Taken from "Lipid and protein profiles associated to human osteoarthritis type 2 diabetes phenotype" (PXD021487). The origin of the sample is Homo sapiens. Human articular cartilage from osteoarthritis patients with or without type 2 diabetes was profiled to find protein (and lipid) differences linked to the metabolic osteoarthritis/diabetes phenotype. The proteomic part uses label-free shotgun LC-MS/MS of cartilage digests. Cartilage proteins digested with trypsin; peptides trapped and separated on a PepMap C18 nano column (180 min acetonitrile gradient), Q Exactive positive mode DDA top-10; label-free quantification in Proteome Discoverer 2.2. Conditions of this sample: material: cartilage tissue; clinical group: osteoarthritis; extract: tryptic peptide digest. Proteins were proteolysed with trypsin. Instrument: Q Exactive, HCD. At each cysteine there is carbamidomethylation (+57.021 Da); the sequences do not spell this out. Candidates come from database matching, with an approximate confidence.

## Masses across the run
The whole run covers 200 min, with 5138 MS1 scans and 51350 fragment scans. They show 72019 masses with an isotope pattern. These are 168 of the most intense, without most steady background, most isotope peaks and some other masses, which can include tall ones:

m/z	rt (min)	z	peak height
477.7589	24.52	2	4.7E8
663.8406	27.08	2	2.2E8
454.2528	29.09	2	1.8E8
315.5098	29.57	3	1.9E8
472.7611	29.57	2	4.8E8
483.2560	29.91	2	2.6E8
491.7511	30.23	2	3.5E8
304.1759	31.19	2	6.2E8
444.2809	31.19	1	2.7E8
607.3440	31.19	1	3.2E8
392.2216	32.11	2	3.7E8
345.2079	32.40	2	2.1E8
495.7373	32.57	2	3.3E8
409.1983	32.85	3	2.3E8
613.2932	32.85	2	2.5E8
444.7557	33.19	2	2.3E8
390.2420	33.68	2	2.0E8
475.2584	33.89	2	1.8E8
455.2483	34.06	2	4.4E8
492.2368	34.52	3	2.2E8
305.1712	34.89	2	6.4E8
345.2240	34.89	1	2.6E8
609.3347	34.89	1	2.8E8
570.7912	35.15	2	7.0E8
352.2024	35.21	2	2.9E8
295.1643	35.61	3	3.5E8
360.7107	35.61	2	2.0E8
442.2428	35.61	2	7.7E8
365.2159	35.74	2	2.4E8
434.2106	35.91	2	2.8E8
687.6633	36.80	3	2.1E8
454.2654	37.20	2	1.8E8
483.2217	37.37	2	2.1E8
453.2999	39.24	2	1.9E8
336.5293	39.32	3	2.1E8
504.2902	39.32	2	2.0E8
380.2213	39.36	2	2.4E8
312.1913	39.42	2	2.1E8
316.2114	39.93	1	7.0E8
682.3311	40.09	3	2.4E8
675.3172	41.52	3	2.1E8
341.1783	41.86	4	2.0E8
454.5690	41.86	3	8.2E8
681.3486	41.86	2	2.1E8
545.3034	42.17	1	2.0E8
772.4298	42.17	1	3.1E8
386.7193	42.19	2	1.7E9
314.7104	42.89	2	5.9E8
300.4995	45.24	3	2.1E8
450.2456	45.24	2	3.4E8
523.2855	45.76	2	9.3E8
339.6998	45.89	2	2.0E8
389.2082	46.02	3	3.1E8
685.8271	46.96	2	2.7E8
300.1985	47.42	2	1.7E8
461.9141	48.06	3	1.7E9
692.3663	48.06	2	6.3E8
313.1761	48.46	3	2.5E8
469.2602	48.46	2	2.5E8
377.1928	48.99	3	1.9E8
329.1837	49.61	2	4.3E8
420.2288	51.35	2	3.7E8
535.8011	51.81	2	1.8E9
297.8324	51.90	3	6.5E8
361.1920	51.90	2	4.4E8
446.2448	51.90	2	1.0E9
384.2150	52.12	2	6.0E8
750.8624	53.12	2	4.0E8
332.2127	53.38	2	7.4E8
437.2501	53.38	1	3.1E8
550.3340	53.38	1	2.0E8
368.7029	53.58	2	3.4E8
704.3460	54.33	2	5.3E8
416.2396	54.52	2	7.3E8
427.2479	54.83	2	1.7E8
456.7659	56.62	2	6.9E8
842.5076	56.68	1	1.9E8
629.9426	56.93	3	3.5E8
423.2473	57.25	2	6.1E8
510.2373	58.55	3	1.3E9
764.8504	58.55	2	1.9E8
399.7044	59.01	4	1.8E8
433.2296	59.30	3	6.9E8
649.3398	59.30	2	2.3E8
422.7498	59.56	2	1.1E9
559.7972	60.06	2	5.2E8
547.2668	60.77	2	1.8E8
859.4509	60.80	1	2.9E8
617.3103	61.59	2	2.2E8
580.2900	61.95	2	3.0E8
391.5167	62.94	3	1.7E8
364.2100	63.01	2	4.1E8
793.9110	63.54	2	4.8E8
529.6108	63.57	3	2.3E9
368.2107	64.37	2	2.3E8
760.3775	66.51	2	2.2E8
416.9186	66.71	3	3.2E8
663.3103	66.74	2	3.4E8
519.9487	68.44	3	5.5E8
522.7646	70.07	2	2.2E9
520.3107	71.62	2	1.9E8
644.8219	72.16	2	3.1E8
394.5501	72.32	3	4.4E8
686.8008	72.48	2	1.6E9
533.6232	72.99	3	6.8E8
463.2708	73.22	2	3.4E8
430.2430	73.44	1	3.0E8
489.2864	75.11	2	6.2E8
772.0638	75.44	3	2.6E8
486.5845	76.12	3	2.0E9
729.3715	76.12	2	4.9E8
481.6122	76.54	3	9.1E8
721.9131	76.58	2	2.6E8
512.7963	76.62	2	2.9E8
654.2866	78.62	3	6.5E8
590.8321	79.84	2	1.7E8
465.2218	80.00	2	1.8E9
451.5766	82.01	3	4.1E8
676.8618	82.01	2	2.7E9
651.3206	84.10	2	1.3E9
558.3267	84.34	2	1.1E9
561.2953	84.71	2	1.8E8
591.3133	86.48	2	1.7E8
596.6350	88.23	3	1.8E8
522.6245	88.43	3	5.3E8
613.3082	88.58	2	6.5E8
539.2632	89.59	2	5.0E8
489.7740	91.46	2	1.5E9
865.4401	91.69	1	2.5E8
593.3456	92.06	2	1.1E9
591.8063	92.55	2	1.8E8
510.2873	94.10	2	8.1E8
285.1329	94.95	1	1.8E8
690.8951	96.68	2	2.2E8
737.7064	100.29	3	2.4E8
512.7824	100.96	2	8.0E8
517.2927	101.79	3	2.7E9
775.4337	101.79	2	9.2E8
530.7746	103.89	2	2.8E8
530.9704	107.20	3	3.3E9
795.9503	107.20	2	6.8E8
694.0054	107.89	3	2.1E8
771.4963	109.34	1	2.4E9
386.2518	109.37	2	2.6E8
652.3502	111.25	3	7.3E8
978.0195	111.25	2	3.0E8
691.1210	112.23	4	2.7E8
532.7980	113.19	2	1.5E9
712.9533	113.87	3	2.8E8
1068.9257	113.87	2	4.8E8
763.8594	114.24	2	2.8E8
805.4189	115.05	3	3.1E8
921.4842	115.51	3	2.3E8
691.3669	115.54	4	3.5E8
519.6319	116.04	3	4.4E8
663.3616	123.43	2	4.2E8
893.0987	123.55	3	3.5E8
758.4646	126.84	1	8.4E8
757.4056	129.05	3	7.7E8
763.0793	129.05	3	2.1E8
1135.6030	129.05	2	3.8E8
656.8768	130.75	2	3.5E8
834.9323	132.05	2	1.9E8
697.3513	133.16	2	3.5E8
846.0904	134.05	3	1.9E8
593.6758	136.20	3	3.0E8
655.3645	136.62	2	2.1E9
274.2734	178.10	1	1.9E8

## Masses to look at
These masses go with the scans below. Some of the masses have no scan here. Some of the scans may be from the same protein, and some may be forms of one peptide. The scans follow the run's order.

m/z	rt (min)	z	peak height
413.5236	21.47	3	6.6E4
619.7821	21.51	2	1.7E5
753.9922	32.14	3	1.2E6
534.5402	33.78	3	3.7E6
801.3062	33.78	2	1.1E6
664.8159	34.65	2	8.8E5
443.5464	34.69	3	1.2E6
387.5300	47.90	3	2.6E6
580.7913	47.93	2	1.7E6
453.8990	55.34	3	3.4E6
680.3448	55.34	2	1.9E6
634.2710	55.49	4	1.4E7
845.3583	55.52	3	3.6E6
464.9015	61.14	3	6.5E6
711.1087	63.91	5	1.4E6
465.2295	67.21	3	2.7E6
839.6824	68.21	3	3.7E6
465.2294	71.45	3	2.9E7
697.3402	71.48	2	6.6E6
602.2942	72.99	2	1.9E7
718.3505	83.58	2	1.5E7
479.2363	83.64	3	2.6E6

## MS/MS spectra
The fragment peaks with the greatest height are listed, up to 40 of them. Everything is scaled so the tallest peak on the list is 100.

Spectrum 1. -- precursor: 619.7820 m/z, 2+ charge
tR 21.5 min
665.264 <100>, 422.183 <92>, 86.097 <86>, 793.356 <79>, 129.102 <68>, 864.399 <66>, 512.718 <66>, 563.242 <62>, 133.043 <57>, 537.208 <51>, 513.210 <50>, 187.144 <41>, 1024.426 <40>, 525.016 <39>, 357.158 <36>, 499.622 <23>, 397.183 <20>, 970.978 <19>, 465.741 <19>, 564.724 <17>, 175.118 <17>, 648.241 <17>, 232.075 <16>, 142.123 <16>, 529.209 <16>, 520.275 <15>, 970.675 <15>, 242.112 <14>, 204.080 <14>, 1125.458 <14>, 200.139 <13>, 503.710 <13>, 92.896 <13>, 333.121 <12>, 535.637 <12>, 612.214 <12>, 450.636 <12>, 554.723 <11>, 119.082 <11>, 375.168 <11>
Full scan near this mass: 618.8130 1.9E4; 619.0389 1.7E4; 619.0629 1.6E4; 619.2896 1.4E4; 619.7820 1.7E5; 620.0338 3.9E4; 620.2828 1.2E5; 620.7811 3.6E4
Assigned peaks: 86.097 (immonium L/I), 133.043 (immonium C(cam)), 175.118 (y1), 187.144 (a2), 200.139 (int AK), 204.080 (int CA-CO), 232.075 (int CA), 333.121 (int TCA), 357.158 (b3-H2O), 375.168 (b3), 397.183 (y6++), 422.183 (y3), 503.710 (y8-H2O++), 512.718 (y8++), 537.208 (y4), 554.723 (y9-NH3++), 563.242 (y9++), 648.241 (y5-NH3), 665.264 (y5), 793.356 (y6), 864.399 (y7), 1024.426 (y8)
Peptide: ITCAKQDSCR
Confidence: 0.99

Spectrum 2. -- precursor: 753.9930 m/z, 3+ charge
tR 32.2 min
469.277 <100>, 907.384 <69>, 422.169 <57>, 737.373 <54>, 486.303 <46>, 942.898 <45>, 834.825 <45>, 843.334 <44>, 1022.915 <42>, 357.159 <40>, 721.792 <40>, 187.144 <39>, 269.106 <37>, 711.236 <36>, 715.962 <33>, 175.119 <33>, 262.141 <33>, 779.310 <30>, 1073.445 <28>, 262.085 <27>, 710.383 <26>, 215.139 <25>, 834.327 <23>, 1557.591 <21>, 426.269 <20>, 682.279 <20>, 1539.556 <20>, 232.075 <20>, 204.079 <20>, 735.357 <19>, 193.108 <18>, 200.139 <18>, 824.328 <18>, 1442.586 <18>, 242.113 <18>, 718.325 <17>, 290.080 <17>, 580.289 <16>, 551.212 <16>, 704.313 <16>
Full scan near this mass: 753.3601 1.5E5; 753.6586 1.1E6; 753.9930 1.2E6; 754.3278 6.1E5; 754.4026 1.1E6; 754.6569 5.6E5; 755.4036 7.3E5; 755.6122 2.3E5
Assigned peaks: 187.144 (a2), 200.139 (int AK), 204.079 (int CA-CO), 215.139 (b2), 232.075 (int CA), 262.085 (int TC), 262.141 (y2), 290.080 (int CE), 357.159 (b3-H2O), 422.169 (y3), 551.212 (y4), 682.279 (y16+++), 711.236 (y5), 715.962 (y17+++), 718.325 (b12++), 721.792 (y11++), 779.310 (y12++), 824.328 (y6), 834.327 (y13-H2O++), 834.825 (y13-NH3++), 843.334 (y13++), 907.384 (y14++), 942.898 (y15++), 1022.915 (y16++), 1073.445 (y17++), 1442.586 (y11), 1557.591 (y12)
Peptide: ITCAKQDSCRSQLCECDK with an M+1 precursor
Confidence: 0.99

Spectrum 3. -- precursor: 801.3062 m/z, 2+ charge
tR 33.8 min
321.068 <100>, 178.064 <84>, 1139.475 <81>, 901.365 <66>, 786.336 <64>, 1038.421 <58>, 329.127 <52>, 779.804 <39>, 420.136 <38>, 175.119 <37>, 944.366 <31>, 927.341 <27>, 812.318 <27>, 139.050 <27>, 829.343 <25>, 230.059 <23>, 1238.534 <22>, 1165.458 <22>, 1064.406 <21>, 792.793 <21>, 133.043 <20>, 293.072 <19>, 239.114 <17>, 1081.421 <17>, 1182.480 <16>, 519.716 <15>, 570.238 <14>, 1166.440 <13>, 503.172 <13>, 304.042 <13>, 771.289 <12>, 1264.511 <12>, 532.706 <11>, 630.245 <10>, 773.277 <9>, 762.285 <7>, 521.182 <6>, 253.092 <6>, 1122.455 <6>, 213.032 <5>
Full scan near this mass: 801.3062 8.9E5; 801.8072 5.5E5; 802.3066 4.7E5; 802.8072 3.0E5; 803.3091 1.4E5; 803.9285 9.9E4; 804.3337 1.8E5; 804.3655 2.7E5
Assigned peaks: 133.043 (a1), 175.119 (y1), 239.114 (int TH), 253.092 (int HD), 293.072 (a2), 321.068 (b2), 420.136 (b3), 503.172 (b4-H2O), 521.182 (b4), 532.706 (y7-NH3++), 773.277 (b6), 792.793 (p-NH3++), 812.318 (y5-NH3), 829.343 (y5), 927.341 (y6-NH3), 944.366 (y6), 1064.406 (y7-NH3), 1081.421 (y7), 1165.458 (y8-NH3), 1182.480 (y8), 1264.511 (y9-NH3)
Peptide: CCVTHDCCYK[Carbamyl]R
Confidence: 0.85

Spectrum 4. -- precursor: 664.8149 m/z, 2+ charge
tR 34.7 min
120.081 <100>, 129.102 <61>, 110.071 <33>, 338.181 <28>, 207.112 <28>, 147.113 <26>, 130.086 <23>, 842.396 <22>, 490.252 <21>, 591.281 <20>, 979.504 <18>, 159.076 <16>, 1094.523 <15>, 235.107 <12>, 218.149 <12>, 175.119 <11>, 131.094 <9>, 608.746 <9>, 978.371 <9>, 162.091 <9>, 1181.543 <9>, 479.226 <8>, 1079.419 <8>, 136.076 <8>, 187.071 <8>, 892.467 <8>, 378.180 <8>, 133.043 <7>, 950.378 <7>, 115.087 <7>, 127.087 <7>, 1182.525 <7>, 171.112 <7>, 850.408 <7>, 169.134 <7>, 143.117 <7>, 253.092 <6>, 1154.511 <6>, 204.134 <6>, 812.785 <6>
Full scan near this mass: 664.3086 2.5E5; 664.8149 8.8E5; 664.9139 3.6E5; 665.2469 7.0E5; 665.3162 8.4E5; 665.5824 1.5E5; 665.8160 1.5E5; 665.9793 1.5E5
Assigned peaks: 120.081 (immonium F), 129.102 (y1-H2O), 130.086 (y1-NH3), 133.043 (immonium C(cam)), 147.113 (y1), 207.112 (a2), 218.149 (y2), 235.107 (b2), 378.180 (y3), 479.226 (y4), 490.252 (y9++), 591.281 (y11++), 850.408 (b8), 892.467 (y8), 979.504 (y9), 1094.523 (y10), 1182.525 (b11)
Peptide: FSN[Deamidated]SGSRITCAK
Confidence: 0.99

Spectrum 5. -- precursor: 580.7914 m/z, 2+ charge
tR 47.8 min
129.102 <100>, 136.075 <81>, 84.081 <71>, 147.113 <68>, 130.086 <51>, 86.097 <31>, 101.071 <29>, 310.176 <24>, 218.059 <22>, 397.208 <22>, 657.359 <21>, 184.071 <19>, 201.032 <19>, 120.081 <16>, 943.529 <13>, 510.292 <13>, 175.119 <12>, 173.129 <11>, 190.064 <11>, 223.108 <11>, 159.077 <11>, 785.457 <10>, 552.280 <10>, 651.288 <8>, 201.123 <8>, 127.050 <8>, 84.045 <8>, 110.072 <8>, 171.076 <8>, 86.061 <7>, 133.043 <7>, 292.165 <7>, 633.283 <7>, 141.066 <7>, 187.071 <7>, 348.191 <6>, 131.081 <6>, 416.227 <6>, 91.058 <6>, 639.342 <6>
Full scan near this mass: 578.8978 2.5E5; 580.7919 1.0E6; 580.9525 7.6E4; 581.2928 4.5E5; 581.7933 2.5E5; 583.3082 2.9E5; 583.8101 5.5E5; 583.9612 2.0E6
Assigned peaks: 84.081 (immonium K-NH3), 86.097 (immonium L/I), 120.081 (immonium F), 129.102 (y1-H2O), 130.086 (y1-NH3), 131.081 (int GT-CO), 133.043 (immonium C(cam)), 136.075 (immonium Y), 141.066 (int GT-H2O), 147.113 (y1), 159.077 (int GT), 173.129 (int LS-CO), 190.064 (a2), 201.123 (int LS), 218.059 (b2), 292.165 (y2-H2O), 310.176 (y2), 348.191 (int FLS), 397.208 (y3), 510.292 (y4), 552.280 (y9++), 633.283 (b6-H2O), 651.288 (b6), 657.359 (y5), 785.457 (y6), 943.529 (y8)
Peptide: GCGTKFLSYK
Confidence: 0.99

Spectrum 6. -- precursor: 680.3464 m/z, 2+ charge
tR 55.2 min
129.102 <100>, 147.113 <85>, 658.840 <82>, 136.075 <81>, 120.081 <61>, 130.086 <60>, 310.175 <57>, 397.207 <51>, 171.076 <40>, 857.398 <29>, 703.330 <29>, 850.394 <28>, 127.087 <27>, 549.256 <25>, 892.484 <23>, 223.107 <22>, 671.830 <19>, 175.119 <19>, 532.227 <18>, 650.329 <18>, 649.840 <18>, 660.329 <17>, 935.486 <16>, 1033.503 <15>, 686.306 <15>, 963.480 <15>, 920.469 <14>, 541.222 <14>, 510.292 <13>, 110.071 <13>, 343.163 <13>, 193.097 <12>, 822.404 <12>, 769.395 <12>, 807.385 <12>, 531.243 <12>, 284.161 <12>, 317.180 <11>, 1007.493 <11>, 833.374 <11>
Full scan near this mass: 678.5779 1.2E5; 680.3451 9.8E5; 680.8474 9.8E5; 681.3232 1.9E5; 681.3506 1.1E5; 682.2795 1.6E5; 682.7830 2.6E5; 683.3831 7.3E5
Relative to scan 5, this peptide measures about 199.11 Da heavier. Recurring here: that scan's y1, y2, y3 and y4. Moved by the same mass: scan 5's b6 to 850.394 (b7 here).
Assigned peaks: 120.081 (immonium F), 129.102 (y1-H2O), 130.086 (y1-NH3), 136.075 (immonium Y), 147.113 (y1), 310.175 (y2), 343.163 (b6-H2O++), 397.207 (y3), 510.292 (y4), 532.227 (b5), 671.830 (p-NH3++), 686.306 (b6-NH3), 703.330 (b6), 822.404 (a7), 833.374 (b7-NH3), 850.394 (b7), 935.486 (a8), 963.480 (b8)
Peptide: RGCGTK[Carbamyl]FLSYK
Confidence: 0.90

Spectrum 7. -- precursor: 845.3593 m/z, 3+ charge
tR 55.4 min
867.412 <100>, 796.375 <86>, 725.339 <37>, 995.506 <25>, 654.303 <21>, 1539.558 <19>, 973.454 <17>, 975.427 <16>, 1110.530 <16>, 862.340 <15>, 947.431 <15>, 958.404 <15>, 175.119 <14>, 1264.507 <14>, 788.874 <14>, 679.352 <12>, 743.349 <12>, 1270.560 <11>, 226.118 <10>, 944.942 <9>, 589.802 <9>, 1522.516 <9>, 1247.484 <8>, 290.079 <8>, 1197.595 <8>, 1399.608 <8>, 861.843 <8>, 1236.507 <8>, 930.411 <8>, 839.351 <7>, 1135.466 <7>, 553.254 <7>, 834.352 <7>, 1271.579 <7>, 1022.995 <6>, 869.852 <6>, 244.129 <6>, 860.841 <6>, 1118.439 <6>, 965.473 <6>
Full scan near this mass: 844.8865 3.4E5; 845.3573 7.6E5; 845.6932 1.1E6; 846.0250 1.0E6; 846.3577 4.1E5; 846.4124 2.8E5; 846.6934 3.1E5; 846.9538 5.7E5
Assigned peaks: 175.119 (y1), 244.129 (int DK), 290.079 (int CE), 553.254 (y4), 654.303 (y5), 725.339 (y6), 796.375 (y7), 834.352 (a7), 839.351 (p-H2O+++), 860.841 (b14-H2O++), 862.340 (b7), 867.412 (y8), 869.852 (b14++), 947.431 (a8), 958.404 (b8-NH3), 975.427 (b8), 995.506 (y9), 1110.530 (y10), 1118.439 (b9-NH3), 1135.466 (b9), 1236.507 (a10), 1247.484 (b10-NH3), 1264.507 (b10), 1270.560 (y11), 1399.608 (y12), 1522.516 (b12-NH3), 1539.558 (b12)
Peptide: QDSCRSQLCECDKAAATCFAR
Confidence: 0.99

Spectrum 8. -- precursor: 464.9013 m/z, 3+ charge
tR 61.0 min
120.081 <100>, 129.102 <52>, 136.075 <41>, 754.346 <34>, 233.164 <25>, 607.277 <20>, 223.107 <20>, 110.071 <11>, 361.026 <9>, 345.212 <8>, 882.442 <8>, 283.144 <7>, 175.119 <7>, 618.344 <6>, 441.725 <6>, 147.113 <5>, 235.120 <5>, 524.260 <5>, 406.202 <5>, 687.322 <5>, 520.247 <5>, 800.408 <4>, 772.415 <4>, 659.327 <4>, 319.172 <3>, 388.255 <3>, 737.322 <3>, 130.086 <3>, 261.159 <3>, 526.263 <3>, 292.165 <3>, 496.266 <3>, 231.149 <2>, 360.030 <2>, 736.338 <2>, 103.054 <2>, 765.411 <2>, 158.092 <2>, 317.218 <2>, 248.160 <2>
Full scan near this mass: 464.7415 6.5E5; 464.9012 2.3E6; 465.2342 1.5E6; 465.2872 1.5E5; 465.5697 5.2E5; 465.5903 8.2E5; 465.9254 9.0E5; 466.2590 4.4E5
Assigned peaks: 120.081 (immonium F), 136.075 (immonium Y), 158.092 (y1-NH3), 175.119 (y1), 233.164 (a2), 261.159 (b2), 292.165 (int YK), 319.172 (y3), 406.202 (y4), 441.725 (y8++), 520.247 (y5), 526.263 (int SYKF), 607.277 (y6), 736.338 (y7-H2O), 737.322 (y7-NH3), 754.346 (y7), 882.442 (y8)
Peptide: FLSYKFSNSGSR
Confidence: 0.99

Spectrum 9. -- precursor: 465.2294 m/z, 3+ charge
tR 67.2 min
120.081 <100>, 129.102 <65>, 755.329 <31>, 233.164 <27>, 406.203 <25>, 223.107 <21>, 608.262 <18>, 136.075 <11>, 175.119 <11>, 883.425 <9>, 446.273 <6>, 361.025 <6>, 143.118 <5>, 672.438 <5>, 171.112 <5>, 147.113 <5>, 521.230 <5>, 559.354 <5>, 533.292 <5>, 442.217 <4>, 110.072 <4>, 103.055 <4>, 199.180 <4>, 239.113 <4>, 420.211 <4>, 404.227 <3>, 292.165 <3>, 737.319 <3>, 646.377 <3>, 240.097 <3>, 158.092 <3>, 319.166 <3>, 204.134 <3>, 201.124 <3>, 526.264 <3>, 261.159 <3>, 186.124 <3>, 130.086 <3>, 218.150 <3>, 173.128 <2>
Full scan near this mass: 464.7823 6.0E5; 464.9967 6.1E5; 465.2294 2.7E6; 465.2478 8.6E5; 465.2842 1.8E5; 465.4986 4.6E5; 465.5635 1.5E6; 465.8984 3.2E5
Against scan 8, the neutral mass is about 0.98 Da heavier. The peaks in common include that scan's b2, y1 and y4. Shifted by that mass, divided by the ion's charge: scan 8's y5 to 521.230, y6 to 608.262, y7 to 755.329, y8 to 883.425, y8++ to 442.217.
Assigned peaks: 120.081 (immonium F), 136.075 (immonium Y), 158.092 (y1-NH3), 173.128 (int LS-CO), 175.119 (y1), 201.124 (int LS), 233.164 (a2), 261.159 (b2), 292.165 (int YK), 406.203 (y4), 442.217 (y8++), 521.230 (y5), 526.264 (int SYKF), 608.262 (y6), 737.319 (y7-H2O), 755.329 (y7), 883.425 (y8)
Peptide: FLSYKFSN[Deamidated]SGSR
Confidence: 0.99

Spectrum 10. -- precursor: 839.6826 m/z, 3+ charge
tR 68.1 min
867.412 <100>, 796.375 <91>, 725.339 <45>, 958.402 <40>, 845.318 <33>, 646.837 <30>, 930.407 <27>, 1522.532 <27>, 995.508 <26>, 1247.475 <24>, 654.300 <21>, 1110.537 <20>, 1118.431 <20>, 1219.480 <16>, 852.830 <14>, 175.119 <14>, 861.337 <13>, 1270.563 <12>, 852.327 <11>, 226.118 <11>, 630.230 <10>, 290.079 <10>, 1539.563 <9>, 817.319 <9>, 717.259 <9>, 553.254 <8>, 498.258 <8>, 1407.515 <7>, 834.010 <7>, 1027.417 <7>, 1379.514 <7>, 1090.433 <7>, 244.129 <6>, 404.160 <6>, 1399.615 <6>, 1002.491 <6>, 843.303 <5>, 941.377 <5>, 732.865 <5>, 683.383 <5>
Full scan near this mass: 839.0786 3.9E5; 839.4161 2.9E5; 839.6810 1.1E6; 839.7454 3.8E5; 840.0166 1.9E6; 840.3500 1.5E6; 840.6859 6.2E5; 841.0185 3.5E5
Against scan 7, this peptide measures about 17.03 Da lighter. Shared peaks include that scan's y5, y6, y7, y8, y9, y10, y11 and y12. Shifted by that mass: scan 7's b7 to 845.318, b8 to 958.402, b9 to 1118.431, b10 to 1247.475, b12 to 1522.532.
Assigned peaks: 175.119 (y1), 244.129 (int DK), 290.079 (int CE), 404.160 (int CDK), 498.258 (y9++), 553.254 (y4), 630.230 (b5), 654.300 (y5), 717.259 (b6), 725.339 (y6), 796.375 (y7), 817.319 (a7), 834.010 (p-NH3+++), 845.318 (b7), 852.327 (b14-H2O++), 852.830 (b14-NH3++), 861.337 (b14++), 867.412 (y8), 930.407 (a8), 941.377 (b8-NH3), 958.402 (b8), 995.508 (y9), 1090.433 (a9), 1110.537 (y10), 1118.431 (b9), 1219.480 (a10), 1247.475 (b10), 1270.563 (y11), 1379.514 (a11), 1399.615 (y12), 1407.515 (b11), 1522.532 (b12)
Peptide: [Gln->pyro-Glu]-QDSCRSQLCECDKAAATCFAR
Confidence: 0.99

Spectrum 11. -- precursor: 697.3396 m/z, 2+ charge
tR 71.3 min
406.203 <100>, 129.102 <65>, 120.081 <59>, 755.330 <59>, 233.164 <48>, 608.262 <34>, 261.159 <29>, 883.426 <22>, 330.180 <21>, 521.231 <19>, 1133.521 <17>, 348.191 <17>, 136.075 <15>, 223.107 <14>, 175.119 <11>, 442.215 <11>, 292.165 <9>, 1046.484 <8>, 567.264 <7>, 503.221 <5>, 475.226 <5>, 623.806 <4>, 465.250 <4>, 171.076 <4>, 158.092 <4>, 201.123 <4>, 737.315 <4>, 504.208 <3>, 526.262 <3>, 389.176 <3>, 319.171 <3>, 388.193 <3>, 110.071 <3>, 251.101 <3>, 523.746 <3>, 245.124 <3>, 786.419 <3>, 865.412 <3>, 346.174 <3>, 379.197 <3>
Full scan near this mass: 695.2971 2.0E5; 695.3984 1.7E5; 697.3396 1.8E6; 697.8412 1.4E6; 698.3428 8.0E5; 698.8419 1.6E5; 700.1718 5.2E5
Same neutral mass as scan 9, in a different charge state, but 4 min later. The peaks in common include that scan's b2, y1, y4, y5, y6, y7, y8 and y8++.
Assigned peaks: 120.081 (immonium F), 136.075 (immonium Y), 158.092 (y1-NH3), 175.119 (y1), 201.123 (int LS), 223.107 (int SY-CO), 233.164 (a2), 245.124 (y2-NH3), 251.101 (int SY), 261.159 (b2), 292.165 (int YK), 319.171 (y3), 330.180 (b3-H2O), 348.191 (b3), 379.197 (int SYK), 388.193 (y4-H2O), 389.176 (y4-NH3), 406.203 (y4), 442.215 (y8++), 503.221 (y5-H2O), 504.208 (y5-NH3), 521.231 (y5), 523.746 (y9++), 526.262 (int SYKF), 567.264 (y10++), 608.262 (y6), 623.806 (y11++), 737.315 (y7-H2O), 755.330 (y7), 786.419 (b6), 865.412 (y8-H2O), 883.426 (y8), 1046.484 (y9), 1133.521 (y10)
Peptide: FLSYKFSN[Deamidated]SGSR
Confidence: 0.99

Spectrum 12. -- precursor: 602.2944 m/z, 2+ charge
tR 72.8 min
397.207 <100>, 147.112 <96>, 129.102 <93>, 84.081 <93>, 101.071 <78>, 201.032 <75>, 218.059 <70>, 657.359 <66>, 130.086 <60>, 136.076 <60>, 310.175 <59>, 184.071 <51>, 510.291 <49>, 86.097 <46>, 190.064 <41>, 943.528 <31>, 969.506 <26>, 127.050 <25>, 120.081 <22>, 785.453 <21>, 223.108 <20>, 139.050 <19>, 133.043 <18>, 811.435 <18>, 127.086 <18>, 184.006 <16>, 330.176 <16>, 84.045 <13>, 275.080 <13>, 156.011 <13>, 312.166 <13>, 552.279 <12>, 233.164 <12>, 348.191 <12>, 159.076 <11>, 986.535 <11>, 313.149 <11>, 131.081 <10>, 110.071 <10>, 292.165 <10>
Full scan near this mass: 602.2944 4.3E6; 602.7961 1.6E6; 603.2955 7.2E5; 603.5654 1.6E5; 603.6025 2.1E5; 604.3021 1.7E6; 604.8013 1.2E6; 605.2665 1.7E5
Compared with scan 5, the neutral mass is about 43.01 Da heavier. The peaks in common include scan 5's b2, y1, y2, y3, y4 and y5. Shifted by that mass: that scan's y8 to 986.535.
Assigned peaks: 84.081 (immonium K-NH3), 86.097 (immonium L/I), 120.081 (immonium F), 129.102 (y1-H2O), 130.086 (y1-NH3), 131.081 (int GT-CO), 133.043 (immonium C(cam)), 136.076 (immonium Y), 147.112 (y1), 159.076 (int GT), 190.064 (a2), 218.059 (b2), 275.080 (b3), 292.165 (y2-H2O), 310.175 (y2), 312.166 (int GTK[Carbamyl]-H2O), 330.176 (int GTK[Carbamyl]), 348.191 (int FLS), 397.207 (y3), 510.291 (y4), 657.359 (y5), 811.435 (y6-NH3), 969.506 (y8-NH3), 986.535 (y8)
Peptide: GCGTK[Carbamyl]FLSYK
Confidence: 0.70

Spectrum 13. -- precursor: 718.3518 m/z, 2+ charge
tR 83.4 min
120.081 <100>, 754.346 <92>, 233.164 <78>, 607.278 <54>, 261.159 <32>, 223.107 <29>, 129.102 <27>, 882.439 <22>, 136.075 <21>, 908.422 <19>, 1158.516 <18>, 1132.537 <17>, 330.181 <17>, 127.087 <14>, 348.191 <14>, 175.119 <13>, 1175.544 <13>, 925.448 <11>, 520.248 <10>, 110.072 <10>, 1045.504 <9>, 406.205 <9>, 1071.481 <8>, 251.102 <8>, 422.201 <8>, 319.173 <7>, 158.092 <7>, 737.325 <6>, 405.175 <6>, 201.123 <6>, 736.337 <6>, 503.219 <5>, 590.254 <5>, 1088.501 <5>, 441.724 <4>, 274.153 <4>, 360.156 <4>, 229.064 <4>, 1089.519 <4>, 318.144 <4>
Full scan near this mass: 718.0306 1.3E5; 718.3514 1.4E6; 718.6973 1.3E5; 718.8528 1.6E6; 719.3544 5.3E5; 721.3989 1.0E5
Relative to scan 8, the neutral mass is about 43.01 Da heavier. Recurring here: that scan's b2, y1, y3, y4, y5, y6 and y7. Moved by the same mass: that scan's y8 to 925.448.
Assigned peaks: 120.081 (immonium F), 136.075 (immonium Y), 158.092 (y1-NH3), 175.119 (y1), 201.123 (int LS), 223.107 (int SY-CO), 233.164 (a2), 251.102 (int SY), 261.159 (b2), 319.173 (y3), 330.181 (b3-H2O), 348.191 (b3), 406.205 (y4), 422.201 (int SYK[Carbamyl]), 503.219 (y5-NH3), 520.248 (y5), 590.254 (y6-NH3), 607.278 (y6), 736.337 (y7-H2O), 737.325 (y7-NH3), 754.346 (y7), 908.422 (y8-NH3), 925.448 (y8), 1071.481 (y9-NH3), 1088.501 (y9), 1158.516 (y10-NH3), 1175.544 (y10)
Peptide: FLSYK[Carbamyl]FSNSGSR
Confidence: 0.90

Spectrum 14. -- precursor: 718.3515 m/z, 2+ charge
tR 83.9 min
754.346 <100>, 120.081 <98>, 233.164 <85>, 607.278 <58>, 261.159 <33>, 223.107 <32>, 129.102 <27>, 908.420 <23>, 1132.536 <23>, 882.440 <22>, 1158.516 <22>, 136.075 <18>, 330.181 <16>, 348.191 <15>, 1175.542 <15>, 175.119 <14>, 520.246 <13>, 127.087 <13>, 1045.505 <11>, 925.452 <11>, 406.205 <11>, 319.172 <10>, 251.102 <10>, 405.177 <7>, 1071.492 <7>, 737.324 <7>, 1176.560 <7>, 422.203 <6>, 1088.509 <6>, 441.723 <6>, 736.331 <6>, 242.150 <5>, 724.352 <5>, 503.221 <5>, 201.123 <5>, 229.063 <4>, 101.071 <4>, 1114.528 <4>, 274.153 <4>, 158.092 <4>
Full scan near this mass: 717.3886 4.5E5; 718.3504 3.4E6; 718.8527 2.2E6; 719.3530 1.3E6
The same precursor as scan 13. Shared peaks include scan 13's y3, y4, y5, y6, y7, y8, y9 and y10.
Assigned peaks: 120.081 (immonium F), 136.075 (immonium Y), 158.092 (y1-NH3), 175.119 (y1), 201.123 (int LS), 223.107 (int SY-CO), 233.164 (a2), 251.102 (int SY), 261.159 (b2), 319.172 (y3), 330.181 (b3-H2O), 348.191 (b3), 406.205 (y4), 422.203 (int SYK[Carbamyl]), 503.221 (y5-NH3), 520.246 (y5), 607.278 (y6), 736.331 (y7-H2O), 737.324 (y7-NH3), 754.346 (y7), 908.420 (y8-NH3), 925.452 (y8), 1071.492 (y9-NH3), 1088.509 (y9), 1158.516 (y10-NH3), 1175.542 (y10)
Peptide: FLSYK[Carbamyl]FSNSGSR
Confidence: 0.90

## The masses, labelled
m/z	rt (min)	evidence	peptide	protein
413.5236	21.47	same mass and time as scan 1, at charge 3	ITCAKQDSCR	PLA2G2A
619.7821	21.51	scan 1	ITCAKQDSCR	PLA2G2A
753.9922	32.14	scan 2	ITCAKQDSCRSQLCECDK with an M+1 precursor	PLA2G2A
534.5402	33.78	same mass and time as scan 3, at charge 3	CCVTHDCCYK[Carbamyl]R	PLA2G2A
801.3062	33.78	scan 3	CCVTHDCCYK[Carbamyl]R	PLA2G2A
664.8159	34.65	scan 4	FSN[Deamidated]SGSRITCAK	PLA2G2A
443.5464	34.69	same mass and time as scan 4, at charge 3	FSN[Deamidated]SGSRITCAK	PLA2G2A
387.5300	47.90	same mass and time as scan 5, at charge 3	GCGTKFLSYK	PLA2G2A
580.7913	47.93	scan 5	GCGTKFLSYK	PLA2G2A
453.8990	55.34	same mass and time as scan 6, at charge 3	RGCGTK[Carbamyl]FLSYK	PLA2G2A
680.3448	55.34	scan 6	RGCGTK[Carbamyl]FLSYK	PLA2G2A
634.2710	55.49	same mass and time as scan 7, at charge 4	QDSCRSQLCECDKAAATCFAR	PLA2G2A
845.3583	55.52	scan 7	QDSCRSQLCECDKAAATCFAR	PLA2G2A
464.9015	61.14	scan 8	FLSYKFSNSGSR	PLA2G2A
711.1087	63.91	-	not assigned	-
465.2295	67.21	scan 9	FLSYKFSN[Deamidated]SGSR	PLA2G2A
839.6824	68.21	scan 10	[Gln->pyro-Glu]-QDSCRSQLCECDKAAATCFAR	PLA2G2A
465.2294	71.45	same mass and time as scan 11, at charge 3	FLSYKFSN[Deamidated]SGSR	PLA2G2A
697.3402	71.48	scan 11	FLSYKFSN[Deamidated]SGSR	PLA2G2A
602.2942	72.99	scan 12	GCGTK[Carbamyl]FLSYK (uncertain)	PLA2G2A, if the peptide is right
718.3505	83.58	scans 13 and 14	FLSYK[Carbamyl]FSNSGSR	PLA2G2A
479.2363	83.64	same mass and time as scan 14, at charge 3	FLSYK[Carbamyl]FSNSGSR	PLA2G2A

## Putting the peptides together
- Scans 1, 2, 3, 4, 5, 6, 7, 8, 9, 10, 11, 13 and 14: 8 peptides of Phospholipase A2, membrane associated (PLA2G2A, P14555). These scans cover residues 63-73 and 77-120 of its 144 residues. Scan 12 may belong here too.